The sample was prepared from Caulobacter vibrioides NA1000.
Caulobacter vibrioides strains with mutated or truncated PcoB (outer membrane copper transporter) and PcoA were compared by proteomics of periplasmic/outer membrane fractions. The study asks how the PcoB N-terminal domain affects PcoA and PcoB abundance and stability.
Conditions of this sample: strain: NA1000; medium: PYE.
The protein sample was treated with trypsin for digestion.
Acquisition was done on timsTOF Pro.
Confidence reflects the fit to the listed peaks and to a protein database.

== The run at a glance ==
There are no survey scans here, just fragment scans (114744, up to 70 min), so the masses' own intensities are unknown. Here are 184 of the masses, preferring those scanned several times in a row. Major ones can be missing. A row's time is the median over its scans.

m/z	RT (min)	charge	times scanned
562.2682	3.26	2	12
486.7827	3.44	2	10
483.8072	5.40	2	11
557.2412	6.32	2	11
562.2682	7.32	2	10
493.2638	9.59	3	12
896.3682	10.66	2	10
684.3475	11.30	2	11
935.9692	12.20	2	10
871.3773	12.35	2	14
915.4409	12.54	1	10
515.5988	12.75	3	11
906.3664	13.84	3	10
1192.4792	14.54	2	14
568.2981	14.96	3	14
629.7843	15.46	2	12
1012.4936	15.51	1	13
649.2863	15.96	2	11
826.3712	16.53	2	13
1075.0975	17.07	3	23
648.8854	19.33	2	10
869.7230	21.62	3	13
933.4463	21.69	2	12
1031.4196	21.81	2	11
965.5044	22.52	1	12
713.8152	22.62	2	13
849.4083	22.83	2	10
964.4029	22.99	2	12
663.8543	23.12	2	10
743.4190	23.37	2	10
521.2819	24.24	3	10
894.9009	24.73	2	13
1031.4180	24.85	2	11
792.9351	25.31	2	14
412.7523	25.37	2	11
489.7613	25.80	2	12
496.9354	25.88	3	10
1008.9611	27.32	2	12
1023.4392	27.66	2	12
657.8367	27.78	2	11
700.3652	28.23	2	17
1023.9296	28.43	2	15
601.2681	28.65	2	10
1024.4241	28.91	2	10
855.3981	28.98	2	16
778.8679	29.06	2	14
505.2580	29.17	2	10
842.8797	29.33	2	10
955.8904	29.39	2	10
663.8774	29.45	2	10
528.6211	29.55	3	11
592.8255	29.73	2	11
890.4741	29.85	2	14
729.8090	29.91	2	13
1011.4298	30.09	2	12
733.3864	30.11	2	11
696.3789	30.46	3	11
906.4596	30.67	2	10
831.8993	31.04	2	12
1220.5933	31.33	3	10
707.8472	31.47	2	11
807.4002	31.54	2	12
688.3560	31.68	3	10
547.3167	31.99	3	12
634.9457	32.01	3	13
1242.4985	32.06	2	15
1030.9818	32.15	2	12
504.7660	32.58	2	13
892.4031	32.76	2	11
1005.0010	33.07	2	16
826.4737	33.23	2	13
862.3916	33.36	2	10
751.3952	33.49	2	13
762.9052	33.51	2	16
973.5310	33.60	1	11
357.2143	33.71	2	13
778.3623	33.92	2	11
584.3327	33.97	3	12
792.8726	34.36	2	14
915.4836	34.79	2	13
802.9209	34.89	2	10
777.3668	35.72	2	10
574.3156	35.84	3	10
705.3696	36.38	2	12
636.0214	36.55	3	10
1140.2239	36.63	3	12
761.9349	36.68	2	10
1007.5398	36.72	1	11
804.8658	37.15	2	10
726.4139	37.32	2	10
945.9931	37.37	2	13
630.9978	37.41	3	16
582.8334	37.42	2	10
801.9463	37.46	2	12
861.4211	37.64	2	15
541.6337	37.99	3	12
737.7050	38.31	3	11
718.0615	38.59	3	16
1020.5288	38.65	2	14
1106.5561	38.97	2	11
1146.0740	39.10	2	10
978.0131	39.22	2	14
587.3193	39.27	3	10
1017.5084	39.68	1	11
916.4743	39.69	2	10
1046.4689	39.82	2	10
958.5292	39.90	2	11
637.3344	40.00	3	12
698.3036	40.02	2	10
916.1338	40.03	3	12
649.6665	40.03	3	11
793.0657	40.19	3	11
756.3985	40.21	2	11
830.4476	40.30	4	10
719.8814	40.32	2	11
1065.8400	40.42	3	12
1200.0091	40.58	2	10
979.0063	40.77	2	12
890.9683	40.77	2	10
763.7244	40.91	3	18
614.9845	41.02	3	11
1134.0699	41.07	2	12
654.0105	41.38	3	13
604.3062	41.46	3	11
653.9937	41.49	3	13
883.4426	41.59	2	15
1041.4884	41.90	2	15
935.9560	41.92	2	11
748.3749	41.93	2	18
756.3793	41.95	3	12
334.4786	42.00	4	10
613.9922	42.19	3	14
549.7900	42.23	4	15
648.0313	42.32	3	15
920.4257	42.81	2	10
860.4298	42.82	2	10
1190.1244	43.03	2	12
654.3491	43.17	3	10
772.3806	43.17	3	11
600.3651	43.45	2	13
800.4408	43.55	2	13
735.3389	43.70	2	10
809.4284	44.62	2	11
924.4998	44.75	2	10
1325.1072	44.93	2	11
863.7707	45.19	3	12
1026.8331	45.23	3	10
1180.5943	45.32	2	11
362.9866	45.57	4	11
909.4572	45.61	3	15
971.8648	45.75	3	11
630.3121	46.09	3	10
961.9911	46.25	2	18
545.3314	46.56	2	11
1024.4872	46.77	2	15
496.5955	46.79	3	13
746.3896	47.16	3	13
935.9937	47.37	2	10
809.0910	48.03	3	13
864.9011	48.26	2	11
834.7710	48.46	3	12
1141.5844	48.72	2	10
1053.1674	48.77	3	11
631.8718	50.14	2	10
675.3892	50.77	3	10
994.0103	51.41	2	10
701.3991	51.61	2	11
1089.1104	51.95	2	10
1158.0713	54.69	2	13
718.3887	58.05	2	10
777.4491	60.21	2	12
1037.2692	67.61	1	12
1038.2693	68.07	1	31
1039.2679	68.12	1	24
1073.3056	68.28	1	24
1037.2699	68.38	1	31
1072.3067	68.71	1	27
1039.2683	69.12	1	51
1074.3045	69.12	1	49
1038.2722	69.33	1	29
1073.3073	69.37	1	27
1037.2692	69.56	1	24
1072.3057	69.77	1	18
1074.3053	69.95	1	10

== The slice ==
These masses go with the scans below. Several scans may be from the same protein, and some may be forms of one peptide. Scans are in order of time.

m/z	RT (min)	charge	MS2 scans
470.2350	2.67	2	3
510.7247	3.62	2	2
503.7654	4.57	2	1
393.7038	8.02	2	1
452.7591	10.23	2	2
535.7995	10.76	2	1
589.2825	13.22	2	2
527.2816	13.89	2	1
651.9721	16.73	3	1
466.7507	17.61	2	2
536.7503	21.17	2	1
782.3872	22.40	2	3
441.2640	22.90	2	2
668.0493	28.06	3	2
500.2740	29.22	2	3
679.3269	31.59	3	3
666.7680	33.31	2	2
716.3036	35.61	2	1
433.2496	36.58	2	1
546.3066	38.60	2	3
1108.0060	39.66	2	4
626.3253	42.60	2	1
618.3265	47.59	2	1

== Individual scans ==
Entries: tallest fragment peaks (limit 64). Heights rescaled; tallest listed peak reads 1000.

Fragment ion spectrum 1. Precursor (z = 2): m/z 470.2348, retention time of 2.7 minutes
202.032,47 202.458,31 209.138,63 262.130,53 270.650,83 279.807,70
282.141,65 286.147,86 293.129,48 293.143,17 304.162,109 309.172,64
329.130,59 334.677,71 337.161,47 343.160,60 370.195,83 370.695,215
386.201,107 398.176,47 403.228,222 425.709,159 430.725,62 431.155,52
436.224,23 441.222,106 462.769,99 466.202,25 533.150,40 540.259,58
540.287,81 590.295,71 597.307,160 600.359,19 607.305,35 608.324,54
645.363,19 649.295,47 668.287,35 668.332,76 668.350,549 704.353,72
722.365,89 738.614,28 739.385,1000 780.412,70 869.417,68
Top hit: AEAAGHVER
Match confidence: confident
Protein: FtsZ-localized protein C (fzlC, A0A0H3C3S1)
Ions assigned:
mz,ion
304.162,y2
403.228,y3
540.287,y4
270.650,y4^2
597.307,y5
668.350,y6
334.677,y6^2
739.385,y7
370.195,y7^2
343.160,b4
286.147,y2-18
386.201,y3-17
262.130,y4-17^2
722.365,y7-17
425.709,y8-18^2
337.161,internal AAGH

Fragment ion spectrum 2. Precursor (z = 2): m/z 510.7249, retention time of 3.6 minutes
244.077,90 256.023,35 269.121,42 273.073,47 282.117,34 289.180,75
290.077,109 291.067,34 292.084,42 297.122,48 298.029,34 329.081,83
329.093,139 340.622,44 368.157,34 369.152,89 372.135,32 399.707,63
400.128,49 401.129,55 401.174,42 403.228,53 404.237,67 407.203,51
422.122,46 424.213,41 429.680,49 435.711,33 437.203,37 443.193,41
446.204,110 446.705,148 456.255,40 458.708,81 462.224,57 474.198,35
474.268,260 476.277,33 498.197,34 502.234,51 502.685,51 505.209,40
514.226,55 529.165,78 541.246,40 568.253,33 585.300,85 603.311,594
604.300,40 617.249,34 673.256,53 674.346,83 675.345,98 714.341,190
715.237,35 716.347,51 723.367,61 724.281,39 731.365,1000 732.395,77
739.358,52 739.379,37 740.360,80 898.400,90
Top hit: EC[+57.0215]GAEANAAK
Match confidence: confident
Protein: Acyl-CoA dehydrogenase (CCNA_02413, A0A0H3CC12)
Ions assigned:
mz,ion
403.228,y4
474.268,y5
603.311,y6
674.346,y7
731.365,y8
446.204,y9^2
290.077,b2
585.300,y6-18
714.341,y8-17
437.203,y9-18^2
329.093,b3-18
400.128,b4-18
529.165,b5-18
715.237,b7-17

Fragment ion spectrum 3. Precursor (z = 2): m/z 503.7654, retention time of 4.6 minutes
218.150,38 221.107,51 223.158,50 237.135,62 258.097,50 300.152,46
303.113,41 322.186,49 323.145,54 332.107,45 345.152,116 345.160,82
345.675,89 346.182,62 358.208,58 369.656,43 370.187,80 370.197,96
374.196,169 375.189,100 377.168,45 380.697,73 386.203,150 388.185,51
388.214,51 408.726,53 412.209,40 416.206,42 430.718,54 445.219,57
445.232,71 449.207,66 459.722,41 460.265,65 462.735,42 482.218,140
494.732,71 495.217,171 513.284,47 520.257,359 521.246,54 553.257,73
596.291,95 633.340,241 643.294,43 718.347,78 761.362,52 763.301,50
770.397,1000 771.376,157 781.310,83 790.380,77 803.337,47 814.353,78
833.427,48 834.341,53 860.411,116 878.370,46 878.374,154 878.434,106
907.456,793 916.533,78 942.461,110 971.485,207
Top hit: VHHLAC[+57.0215]AAK
Match confidence: confident
Protein: FtsZ-localized protein C (fzlC, A0A0H3C3S1)
Ions assigned:
mz,ion
218.150,y2
520.257,y5
633.340,y6
770.397,y7
907.456,y8
237.135,b2
374.196,b3
718.347,b6
860.411,b8
430.718,b8^2
771.376,b7-18
303.113,internal AC[+57.0215]A
322.186,internal HLA
345.160,internal LAC[+57.0215]
482.218,internal HLAC[+57.0215]

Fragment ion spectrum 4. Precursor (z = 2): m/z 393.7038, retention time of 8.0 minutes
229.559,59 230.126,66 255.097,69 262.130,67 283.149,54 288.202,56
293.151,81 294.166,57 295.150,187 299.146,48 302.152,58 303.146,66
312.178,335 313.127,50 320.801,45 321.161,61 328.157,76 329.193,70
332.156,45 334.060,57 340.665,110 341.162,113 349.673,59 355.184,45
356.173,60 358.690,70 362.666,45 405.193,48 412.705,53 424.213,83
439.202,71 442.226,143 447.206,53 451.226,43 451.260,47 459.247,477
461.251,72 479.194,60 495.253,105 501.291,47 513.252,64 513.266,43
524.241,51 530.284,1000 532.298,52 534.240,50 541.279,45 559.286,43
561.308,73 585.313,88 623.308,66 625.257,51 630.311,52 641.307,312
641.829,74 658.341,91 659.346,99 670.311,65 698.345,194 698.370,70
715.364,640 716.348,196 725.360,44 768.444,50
Top hit: AGQAFHR
Match confidence: confident
Protein: 4-diphosphocytidyl-2-C-methyl-D-erythritol kinase (ispE, B8H510)
Ions assigned:
mz,ion
312.178,y2
459.247,y3
530.284,y4
658.341,y5
715.364,y6
294.166,y2-18
295.150,y2-17
513.252,y4-17
321.161,y5-17^2
349.673,y6-17^2
356.173,internal AFH

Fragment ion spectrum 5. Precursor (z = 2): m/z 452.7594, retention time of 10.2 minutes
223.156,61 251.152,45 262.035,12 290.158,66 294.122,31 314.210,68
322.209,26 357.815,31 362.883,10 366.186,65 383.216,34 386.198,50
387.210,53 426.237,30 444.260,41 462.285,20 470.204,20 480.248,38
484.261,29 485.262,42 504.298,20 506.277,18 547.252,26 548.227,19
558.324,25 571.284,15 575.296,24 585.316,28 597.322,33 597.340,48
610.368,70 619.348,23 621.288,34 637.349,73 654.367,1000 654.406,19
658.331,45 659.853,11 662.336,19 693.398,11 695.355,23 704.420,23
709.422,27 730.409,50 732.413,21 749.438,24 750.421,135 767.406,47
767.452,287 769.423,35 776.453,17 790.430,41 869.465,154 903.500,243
Top hit: HLGLTHAR
Match confidence: confident
Protein: FtsZ-localized protein C (fzlC, A0A0H3C3S1)
Ions assigned:
mz,ion
383.216,y3
484.261,y4
597.340,y5
654.367,y6
767.452,y7
251.152,b2
730.409,b7
366.186,y3-17
637.349,y6-17
749.438,y7-18
750.421,y7-17
290.158,b3-18
504.298,b5-18
223.156,a2

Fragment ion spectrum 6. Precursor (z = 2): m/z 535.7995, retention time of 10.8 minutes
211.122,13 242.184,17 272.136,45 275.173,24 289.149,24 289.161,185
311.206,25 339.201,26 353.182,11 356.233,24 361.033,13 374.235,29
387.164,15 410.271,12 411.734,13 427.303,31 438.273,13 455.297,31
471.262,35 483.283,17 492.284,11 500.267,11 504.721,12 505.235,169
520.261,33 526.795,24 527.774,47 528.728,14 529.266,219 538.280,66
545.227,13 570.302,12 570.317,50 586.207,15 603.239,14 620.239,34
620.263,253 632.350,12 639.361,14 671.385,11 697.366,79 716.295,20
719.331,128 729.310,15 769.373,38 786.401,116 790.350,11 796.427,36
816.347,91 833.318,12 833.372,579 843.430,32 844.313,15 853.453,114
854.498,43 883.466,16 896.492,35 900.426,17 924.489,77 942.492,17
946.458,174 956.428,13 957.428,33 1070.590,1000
Top hit: SQVRPEVGAK
Match confidence: fairly confident
Protein: FtsZ-localized protein C (fzlC, A0A0H3C3S1)
Ions assigned:
mz,ion
275.173,y3
374.235,y4
492.284,y9^2
471.262,b4
697.366,b6
796.427,b7
853.453,b8
924.489,b9
483.283,y9-18^2
896.492,a9
526.795,precursor-18^2
1070.590,precursor

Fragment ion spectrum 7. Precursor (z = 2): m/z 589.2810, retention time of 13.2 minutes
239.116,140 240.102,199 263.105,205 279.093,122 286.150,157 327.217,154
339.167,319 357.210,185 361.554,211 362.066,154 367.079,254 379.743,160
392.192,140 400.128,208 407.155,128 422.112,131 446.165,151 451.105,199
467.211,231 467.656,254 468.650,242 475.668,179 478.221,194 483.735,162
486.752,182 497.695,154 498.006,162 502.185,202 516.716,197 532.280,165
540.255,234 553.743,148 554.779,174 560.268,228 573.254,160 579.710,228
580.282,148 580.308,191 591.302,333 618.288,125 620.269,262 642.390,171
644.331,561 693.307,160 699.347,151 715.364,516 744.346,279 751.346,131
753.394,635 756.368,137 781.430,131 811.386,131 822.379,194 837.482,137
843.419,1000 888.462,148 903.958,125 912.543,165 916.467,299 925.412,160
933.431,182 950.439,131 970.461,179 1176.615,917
Top hit: not identified

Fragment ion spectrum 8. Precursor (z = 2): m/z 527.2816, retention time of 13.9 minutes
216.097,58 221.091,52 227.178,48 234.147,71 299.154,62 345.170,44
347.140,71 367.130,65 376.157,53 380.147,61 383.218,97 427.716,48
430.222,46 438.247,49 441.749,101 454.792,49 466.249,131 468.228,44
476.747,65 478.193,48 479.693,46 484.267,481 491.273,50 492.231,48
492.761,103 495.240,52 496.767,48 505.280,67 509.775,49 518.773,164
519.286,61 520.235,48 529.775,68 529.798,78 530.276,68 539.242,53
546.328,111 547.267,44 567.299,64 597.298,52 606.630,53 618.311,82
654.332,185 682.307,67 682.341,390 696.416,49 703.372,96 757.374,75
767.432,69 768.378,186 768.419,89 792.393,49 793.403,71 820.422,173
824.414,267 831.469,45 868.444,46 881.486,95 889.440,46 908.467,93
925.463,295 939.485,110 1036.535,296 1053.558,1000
Top hit: KTDYAAGLSK
Match confidence: fairly confident
Protein: Enantioselective peptide amidase (CCNA_02558, A0A0H3C9E2)
Ions assigned:
mz,ion
234.147,y2
546.328,y6
824.414,y8
925.463,y9
820.422,b8
345.170,b7-18^2
889.440,b9-18
518.773,precursor-17^2
1053.558,precursor

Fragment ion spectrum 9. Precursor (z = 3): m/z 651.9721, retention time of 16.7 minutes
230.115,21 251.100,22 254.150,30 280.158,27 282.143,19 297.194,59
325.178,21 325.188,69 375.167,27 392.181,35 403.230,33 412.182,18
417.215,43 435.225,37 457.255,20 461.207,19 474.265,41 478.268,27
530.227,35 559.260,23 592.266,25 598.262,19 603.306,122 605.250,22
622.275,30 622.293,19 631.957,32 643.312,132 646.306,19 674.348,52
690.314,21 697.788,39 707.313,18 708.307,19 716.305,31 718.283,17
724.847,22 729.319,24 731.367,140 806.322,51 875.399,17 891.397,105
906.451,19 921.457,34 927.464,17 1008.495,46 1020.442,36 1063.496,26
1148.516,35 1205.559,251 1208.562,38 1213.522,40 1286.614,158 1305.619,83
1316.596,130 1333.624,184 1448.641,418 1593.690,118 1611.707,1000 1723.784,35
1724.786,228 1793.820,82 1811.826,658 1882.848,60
Relative to scan 2, this peptide measures about 933.46 Da heavier. Shared peaks include that scan's y4, y5, y6, y7 and y8.
Top hit: AASLYDQGKEC[+57.0215]GAEANAAK
Match confidence: confident
Protein: Acyl-CoA dehydrogenase (CCNA_02413, A0A0H3CC12)
Ions assigned:
mz,ion
403.230,y4
474.265,y5
603.306,y6
674.348,y7
731.367,y8
891.397,y9
1020.442,y10
1148.516,y11
1205.559,y12
1333.624,y13
1448.641,y14
1611.707,y15
1724.786,y16
1811.826,y17
1882.848,y18
230.115,b3
1063.496,b10
1316.596,y13-17
716.305,y14-17^2
1593.690,y15-18
1793.820,y17-18
325.188,b4-18
646.306,precursor-17^3
392.181,internal LYD
435.225,internal ASLY

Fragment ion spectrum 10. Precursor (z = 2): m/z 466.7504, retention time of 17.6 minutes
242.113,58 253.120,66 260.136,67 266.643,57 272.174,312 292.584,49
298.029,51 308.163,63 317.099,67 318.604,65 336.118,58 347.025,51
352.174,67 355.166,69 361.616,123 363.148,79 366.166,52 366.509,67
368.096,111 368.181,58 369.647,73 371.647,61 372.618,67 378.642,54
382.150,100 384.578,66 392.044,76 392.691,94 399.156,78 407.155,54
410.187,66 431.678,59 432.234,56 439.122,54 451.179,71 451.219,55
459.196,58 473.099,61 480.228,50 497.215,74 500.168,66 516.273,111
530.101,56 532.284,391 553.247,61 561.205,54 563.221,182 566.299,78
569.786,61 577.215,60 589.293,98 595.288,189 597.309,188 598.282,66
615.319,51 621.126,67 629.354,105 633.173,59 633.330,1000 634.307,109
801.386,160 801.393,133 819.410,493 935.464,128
Top hit: IWTTGAQR
Match confidence: fairly confident
Protein: Acyl-CoA dehydrogenase (CCNA_02413, A0A0H3CC12)
Ions assigned:
mz,ion
532.284,y5
266.643,y5^2
633.330,y6
819.410,y7
615.319,y6-18
308.163,y6-18^2
801.393,y7-18
272.174,a2

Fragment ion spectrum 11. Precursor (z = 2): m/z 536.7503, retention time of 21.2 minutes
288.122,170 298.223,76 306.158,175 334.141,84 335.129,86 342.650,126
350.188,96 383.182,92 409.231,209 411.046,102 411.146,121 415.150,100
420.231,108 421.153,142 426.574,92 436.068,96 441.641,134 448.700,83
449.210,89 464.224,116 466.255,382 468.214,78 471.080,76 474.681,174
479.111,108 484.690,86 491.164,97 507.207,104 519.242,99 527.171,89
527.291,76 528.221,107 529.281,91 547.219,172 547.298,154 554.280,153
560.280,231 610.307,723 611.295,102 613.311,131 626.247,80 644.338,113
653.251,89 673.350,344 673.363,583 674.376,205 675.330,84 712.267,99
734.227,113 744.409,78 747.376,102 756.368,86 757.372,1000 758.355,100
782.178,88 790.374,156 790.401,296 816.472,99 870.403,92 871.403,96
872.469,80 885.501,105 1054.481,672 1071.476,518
Top hit: EWFGSGPHR
Match confidence: confident
Protein: FtsZ-localized protein C (fzlC, A0A0H3C3S1)
Ions assigned:
mz,ion
409.231,y3
466.255,y4
610.307,y6
757.372,y7

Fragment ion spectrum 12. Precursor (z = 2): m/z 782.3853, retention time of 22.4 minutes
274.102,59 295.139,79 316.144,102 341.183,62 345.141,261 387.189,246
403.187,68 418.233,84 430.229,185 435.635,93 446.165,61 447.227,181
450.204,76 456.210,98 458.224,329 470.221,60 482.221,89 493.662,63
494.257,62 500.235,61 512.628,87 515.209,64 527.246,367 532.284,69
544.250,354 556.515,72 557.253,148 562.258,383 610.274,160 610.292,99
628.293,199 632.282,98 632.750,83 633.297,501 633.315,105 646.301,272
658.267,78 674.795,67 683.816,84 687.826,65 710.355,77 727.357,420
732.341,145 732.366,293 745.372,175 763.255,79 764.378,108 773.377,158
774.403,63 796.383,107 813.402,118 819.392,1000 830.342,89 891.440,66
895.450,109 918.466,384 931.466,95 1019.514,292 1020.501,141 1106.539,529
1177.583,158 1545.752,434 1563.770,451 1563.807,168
Top hit: LSDAASTVSVGEGSAGR
Match confidence: tentative
Close rivals: LSDAASTVSVADGSAGR (tentative)
Ions assigned for the leading candidate:
mz,ion
447.227,y5
633.297,y7
732.366,y8
819.392,y9
918.466,y10
1019.514,y11
1106.539,y12
1177.583,y13
387.189,b4
458.224,b5
646.301,b7
745.372,b8
931.466,b10
527.246,b6-18
628.293,b7-18
727.357,b8-18
430.229,a5
773.377,precursor-18^2
274.102,internal SDA
345.141,internal SDAA

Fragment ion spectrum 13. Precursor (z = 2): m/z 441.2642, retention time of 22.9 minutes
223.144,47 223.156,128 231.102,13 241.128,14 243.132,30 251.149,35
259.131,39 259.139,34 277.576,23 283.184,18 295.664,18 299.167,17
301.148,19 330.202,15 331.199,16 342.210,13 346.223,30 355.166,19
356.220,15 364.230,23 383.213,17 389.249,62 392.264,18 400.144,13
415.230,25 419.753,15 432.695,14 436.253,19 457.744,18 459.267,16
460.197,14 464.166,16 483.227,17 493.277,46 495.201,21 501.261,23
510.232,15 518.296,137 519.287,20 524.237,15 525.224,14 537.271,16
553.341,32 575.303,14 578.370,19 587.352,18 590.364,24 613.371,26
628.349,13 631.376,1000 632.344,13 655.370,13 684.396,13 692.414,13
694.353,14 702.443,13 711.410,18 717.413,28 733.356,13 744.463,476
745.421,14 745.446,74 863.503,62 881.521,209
Top hit: HLLEITR
Match confidence: confident
Protein: FtsZ-localized protein C (fzlC, A0A0H3C3S1)
Ions assigned:
mz,ion
389.249,y3
518.296,y4
631.376,y5
744.463,y6
251.149,b2
364.230,b3
493.277,b4
259.139,y2-17
501.261,y4-17
613.371,y5-18
346.223,b3-18
223.156,a2
881.521,precursor
243.132,internal LE
356.220,internal LLE

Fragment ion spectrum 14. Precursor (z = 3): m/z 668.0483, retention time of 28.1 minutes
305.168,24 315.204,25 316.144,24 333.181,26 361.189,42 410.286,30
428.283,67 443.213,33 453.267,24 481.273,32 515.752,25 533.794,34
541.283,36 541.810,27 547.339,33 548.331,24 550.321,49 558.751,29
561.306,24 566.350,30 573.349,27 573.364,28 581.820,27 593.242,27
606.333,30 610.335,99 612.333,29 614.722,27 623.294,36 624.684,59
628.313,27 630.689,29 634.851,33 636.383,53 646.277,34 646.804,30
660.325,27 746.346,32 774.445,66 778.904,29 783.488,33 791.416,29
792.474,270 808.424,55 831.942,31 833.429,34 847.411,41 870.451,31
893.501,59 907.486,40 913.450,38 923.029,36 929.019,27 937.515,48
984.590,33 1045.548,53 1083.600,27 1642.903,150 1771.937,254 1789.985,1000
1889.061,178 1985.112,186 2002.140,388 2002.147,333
Top hit: IVFGRPIGQNQGVAHPLAK
Match confidence: confident
Protein: Acyl-CoA dehydrogenase (CCNA_02413, A0A0H3CC12)
Ions assigned:
mz,ion
428.283,y4
636.383,y6
792.474,y8
581.820,y11^2
610.335,y12^2
1642.903,y16
1789.985,y17
1889.061,y18
573.349,b5
783.488,b7
541.810,b10^2
2002.140,precursor

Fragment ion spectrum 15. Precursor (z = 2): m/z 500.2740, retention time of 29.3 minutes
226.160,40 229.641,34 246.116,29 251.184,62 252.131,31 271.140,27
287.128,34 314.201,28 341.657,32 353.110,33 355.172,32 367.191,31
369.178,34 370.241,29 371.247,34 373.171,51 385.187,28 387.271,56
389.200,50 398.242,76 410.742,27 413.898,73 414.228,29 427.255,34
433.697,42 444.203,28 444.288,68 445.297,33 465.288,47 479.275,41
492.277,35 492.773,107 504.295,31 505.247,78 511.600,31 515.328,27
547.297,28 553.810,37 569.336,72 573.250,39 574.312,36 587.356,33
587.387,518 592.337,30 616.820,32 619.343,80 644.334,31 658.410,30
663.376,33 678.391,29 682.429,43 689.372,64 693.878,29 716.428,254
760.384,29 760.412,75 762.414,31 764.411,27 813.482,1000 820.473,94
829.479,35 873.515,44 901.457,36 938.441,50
Top hit: GEPESLLVR
Match confidence: fairly confident
Protein: 4-diphosphocytidyl-2-C-methyl-D-erythritol kinase (ispE, B8H510)
Ions assigned:
mz,ion
387.271,y3
587.387,y5
716.428,y6
813.482,y7
370.241,y3-17
398.242,y7-18^2

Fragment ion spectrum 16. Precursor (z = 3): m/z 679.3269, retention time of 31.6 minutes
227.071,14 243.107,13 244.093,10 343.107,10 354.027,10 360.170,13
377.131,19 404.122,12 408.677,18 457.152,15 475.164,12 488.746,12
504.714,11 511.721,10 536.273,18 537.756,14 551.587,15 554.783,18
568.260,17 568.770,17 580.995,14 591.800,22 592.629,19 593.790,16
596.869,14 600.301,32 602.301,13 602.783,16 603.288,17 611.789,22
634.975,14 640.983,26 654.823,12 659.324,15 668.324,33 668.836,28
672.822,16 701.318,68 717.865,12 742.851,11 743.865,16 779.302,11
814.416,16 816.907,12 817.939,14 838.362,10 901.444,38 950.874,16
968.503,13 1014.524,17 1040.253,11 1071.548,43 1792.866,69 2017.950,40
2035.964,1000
Top hit: DQC[+57.0215]AKPHQGLSLFYTDR
Match confidence: confident
Protein: Acyl-CoA dehydrogenase (CCNA_02413, A0A0H3CC12)
Ions assigned:
mz,ion
701.318,y5
814.416,y6
901.444,y7
1014.524,y8
1071.548,y9
536.273,y9^2
600.301,y10^2
668.836,y11^2
1792.866,y15
640.983,y16^3
244.093,b2
404.122,b3
475.164,b4
511.721,b9^2
568.260,b10^2
611.789,b11^2
668.324,b12^2
591.800,y10-17^2
457.152,b4-18
602.783,b11-18^2
659.324,b12-18^2
2035.964,precursor
360.170,internal C[+57.0215]AK
603.288,b11-18^2 iso1

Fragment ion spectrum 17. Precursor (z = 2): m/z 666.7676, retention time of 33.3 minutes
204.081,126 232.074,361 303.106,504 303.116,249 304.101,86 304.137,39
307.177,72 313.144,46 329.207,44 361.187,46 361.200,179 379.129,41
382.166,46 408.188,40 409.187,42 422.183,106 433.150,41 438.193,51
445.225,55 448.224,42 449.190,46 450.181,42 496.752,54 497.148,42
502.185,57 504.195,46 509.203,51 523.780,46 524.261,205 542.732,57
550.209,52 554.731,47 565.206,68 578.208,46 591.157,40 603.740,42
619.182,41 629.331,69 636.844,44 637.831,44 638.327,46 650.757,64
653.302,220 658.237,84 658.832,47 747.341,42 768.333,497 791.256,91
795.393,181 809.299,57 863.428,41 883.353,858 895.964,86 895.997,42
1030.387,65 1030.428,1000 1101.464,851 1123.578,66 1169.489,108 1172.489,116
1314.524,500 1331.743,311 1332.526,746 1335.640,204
Top hit: C[+57.0215]AAFDDEYWR
Match confidence: confident
Protein: Acyl-CoA dehydrogenase (CCNA_02413, A0A0H3CC12)
Ions assigned:
mz,ion
361.200,y2
524.261,y3
653.302,y4
768.333,y5
883.353,y6
1030.428,y7
1101.464,y8
1172.489,y9
232.074,b2
303.116,b3
450.181,b4
565.206,b5
542.732,y8-17^2
791.256,b7-18
204.081,a2
422.183,a4
1332.526,precursor

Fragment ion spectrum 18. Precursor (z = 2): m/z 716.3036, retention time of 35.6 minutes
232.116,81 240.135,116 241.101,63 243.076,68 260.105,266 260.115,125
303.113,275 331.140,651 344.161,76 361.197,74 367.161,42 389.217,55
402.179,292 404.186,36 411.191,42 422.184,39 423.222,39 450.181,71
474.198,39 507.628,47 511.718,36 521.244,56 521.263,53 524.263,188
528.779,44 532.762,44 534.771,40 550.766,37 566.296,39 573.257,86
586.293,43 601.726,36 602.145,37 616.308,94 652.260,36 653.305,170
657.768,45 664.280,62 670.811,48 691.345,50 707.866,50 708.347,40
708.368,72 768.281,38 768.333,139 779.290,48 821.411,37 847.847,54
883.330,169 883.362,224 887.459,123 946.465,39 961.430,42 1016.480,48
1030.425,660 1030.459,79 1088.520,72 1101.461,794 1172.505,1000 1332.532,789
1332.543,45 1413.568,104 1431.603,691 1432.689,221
Compared with scan 17, this peptide measures about 99.07 Da heavier. Recurring here: that scan's y2, y3, y4, y5, y6, y7, y8 and y9. Shifted by that mass: scan 17's b2 to 331.140 (b3 here), b3 to 402.179 (b4 here), b5 to 664.280 (b6 here).
Top hit: VC[+57.0215]AAFDDEYWR
Match confidence: confident
Protein: Acyl-CoA dehydrogenase (CCNA_02413, A0A0H3CC12)
Ions assigned:
mz,ion
361.197,y2
524.263,y3
653.305,y4
768.333,y5
883.362,y6
1030.425,y7
1101.461,y8
1172.505,y9
1332.532,y10
260.105,b2
331.140,b3
402.179,b4
664.280,b6
779.290,b7
657.768,y10-18^2
232.116,a2
1431.603,precursor
303.113,internal C[+57.0215]AA
450.181,internal C[+57.0215]AAF

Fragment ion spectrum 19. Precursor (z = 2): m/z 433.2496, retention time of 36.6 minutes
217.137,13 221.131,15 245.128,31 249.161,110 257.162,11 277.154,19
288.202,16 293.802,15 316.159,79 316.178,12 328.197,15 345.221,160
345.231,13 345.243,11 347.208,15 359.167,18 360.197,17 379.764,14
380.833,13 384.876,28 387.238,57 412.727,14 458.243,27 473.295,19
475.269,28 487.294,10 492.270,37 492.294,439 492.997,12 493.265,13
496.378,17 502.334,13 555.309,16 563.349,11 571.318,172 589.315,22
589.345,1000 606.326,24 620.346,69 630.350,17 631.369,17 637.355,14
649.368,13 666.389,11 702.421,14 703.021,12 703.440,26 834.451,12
Top hit: YLPFAVR
Match confidence: confident
Protein: FtsZ-localized protein C (fzlC, A0A0H3C3S1)
Ions assigned:
mz,ion
345.221,y3
492.294,y4
589.345,y5
702.421,y6
277.154,b2
257.162,y2-17
328.197,y3-17
475.269,y4-17
249.161,a2
245.128,internal PF

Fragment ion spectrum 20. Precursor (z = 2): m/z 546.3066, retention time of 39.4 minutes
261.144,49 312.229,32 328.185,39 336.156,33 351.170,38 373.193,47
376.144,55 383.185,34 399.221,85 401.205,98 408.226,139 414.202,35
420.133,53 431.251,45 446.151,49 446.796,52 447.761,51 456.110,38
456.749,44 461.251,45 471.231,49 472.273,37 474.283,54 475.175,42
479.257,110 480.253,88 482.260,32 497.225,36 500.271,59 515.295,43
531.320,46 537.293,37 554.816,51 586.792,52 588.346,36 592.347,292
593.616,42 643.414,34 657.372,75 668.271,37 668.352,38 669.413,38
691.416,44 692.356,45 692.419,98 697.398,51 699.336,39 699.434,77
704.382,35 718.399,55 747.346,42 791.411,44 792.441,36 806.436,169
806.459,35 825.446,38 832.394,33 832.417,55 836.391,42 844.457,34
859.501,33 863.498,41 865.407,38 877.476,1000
Top hit: TLADVIAFNK
Match confidence: confident
Protein: Enantioselective peptide amidase (CCNA_02558, A0A0H3C9E2)
Ions assigned:
mz,ion
408.226,y3
479.257,y4
592.347,y5
691.416,y6
806.436,y7
877.476,y8
401.205,b4
500.271,b5
461.251,y4-18
383.185,b4-18
482.260,b5-18
537.293,precursor-18^2
328.185,internal DVI
399.221,internal LADV

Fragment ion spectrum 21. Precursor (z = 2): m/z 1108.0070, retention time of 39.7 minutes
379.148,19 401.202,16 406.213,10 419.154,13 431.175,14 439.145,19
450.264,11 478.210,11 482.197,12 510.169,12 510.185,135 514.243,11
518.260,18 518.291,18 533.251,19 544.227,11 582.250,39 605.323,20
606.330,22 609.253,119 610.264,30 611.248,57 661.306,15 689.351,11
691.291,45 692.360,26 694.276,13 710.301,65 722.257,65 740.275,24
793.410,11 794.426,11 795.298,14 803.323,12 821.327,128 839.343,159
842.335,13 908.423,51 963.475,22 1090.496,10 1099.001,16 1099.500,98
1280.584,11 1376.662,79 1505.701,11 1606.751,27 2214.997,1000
Top hit: MC[+57.0215]FAVTEPNSGLDTSSLETR
Match confidence: confident
Protein: Acyl-CoA dehydrogenase (CCNA_02413, A0A0H3CC12)
Ions assigned:
mz,ion
518.291,y4
605.323,y5
692.360,y6
793.410,y7
908.423,y8
1376.662,y13
1505.701,y14
1606.751,y15
439.145,b3
510.185,b4
609.253,b5
710.301,b6
839.343,b7
821.327,b7-18
1099.001,precursor-18^2
1099.500,precursor-17^2
2214.997,precursor
401.202,internal AVTE
478.210,internal C[+57.0215]FAV

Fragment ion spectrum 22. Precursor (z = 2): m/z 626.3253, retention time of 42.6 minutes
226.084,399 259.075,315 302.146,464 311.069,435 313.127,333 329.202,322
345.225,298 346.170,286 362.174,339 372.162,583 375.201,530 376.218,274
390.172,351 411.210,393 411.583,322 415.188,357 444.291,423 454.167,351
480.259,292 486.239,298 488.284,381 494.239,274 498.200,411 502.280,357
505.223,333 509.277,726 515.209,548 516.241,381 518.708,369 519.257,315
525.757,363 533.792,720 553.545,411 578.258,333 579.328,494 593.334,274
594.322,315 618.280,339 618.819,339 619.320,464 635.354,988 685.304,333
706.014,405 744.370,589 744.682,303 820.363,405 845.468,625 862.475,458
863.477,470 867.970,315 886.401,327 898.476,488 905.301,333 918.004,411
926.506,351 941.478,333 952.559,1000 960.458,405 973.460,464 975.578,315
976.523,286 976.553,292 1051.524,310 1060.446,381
Top hit: EM[+15.9949]ILNFIAER
Match confidence: confident
Protein: Acyl-CoA dehydrogenase (CCNA_02413, A0A0H3CC12)
Ions assigned:
mz,ion
375.201,y3
488.284,y4
635.354,y5
862.475,y7
975.578,y8
390.172,b3
845.468,y7-17
259.075,b2-18
372.162,b3-18
362.174,a3
863.477,y7 iso1

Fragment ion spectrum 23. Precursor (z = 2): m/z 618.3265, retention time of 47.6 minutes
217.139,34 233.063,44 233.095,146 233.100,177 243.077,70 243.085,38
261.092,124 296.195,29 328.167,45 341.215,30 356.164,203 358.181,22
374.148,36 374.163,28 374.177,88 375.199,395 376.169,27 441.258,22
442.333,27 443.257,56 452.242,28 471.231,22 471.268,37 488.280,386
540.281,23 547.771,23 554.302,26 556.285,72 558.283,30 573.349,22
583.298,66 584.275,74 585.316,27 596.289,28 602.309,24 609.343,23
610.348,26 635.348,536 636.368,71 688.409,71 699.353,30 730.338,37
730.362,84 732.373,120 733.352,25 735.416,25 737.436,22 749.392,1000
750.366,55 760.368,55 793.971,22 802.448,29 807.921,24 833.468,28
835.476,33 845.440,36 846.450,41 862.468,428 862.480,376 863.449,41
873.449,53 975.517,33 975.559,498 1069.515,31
Against scan 22, this peptide measures about 16.00 Da lighter. The peaks in common include scan 22's y3, y4, y5, y7 and y8. Shifted by that mass: scan 22's b3 to 374.177.
Top hit: EMILNFIAER
Match confidence: confident
Protein: Acyl-CoA dehydrogenase (CCNA_02413, A0A0H3CC12)
Ions assigned:
mz,ion
375.199,y3
488.280,y4
635.348,y5
749.392,y6
862.480,y7
975.559,y8
261.092,b2
374.177,b3
732.373,y6-17
845.440,y7-17
243.077,b2-18
356.164,b3-18
583.298,b5-18
584.275,b5-17
730.362,b6-18
233.095,a2

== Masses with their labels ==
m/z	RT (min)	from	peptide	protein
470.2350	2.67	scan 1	AEAAGHVER	fzlC
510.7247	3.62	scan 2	EC[+57.0215]GAEANAAK	Acyl-CoA dehydrogenase (A0A0H3CC12)
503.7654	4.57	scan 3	VHHLAC[+57.0215]AAK	fzlC
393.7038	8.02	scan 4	AGQAFHR	ispE
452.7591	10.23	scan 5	HLGLTHAR	fzlC
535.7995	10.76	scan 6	SQVRPEVGAK	fzlC
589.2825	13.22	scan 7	no label	-
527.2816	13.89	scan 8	KTDYAAGLSK	Enantioselective peptide amidase (A0A0H3C9E2)
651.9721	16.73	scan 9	AASLYDQGKEC[+57.0215]GAEANAAK	Acyl-CoA dehydrogenase (A0A0H3CC12)
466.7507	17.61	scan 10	IWTTGAQR	Acyl-CoA dehydrogenase (A0A0H3CC12)
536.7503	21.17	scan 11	EWFGSGPHR	fzlC
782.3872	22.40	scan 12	LSDAASTVSVGEGSAGR (only a guess)	-
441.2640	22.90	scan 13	HLLEITR	fzlC
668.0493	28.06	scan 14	IVFGRPIGQNQGVAHPLAK	Acyl-CoA dehydrogenase (A0A0H3CC12)
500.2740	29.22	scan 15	GEPESLLVR	ispE
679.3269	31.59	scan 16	DQC[+57.0215]AKPHQGLSLFYTDR	Acyl-CoA dehydrogenase (A0A0H3CC12)
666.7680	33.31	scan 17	C[+57.0215]AAFDDEYWR	Acyl-CoA dehydrogenase (A0A0H3CC12)
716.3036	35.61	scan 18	VC[+57.0215]AAFDDEYWR	Acyl-CoA dehydrogenase (A0A0H3CC12)
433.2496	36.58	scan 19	YLPFAVR	fzlC
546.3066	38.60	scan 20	TLADVIAFNK	Enantioselective peptide amidase (A0A0H3C9E2)
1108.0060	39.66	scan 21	MC[+57.0215]FAVTEPNSGLDTSSLETR	Acyl-CoA dehydrogenase (A0A0H3CC12)
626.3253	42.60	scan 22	EM[+15.9949]ILNFIAER	Acyl-CoA dehydrogenase (A0A0H3CC12)
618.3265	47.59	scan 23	EMILNFIAER	Acyl-CoA dehydrogenase (A0A0H3CC12)

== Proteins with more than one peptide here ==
- Scans 1, 3, 5, 6, 11, 13 and 19: 7 peptides of FtsZ-localized protein C (fzlC, A0A0H3C3S1). These scans cover residues 27-44, 155-163, 187-193, 451-458, 491-497 and 557-566 of its 576 residues.
- Scans 2, 9, 10, 14, 16, 17, 18, 21, 22 and 23: 9 peptides of Acyl-CoA dehydrogenase (CCNA_02413, A0A0H3CC12). These scans cover residues 20-30, 123-142, 157-164, 178-194, 272-290, 305-323 and 370-379 of its 387 residues.
- Scans 4 and 15: 2 peptides of 4-diphosphocytidyl-2-C-methyl-D-erythritol kinase (ispE, B8H510). These scans cover residues 72-78 and 242-250 of its 290 residues.
- Scans 8 and 20: 2 peptides of Enantioselective peptide amidase (CCNA_02558, A0A0H3C9E2). These scans cover residues 286-295 and 377-386 of its 528 residues.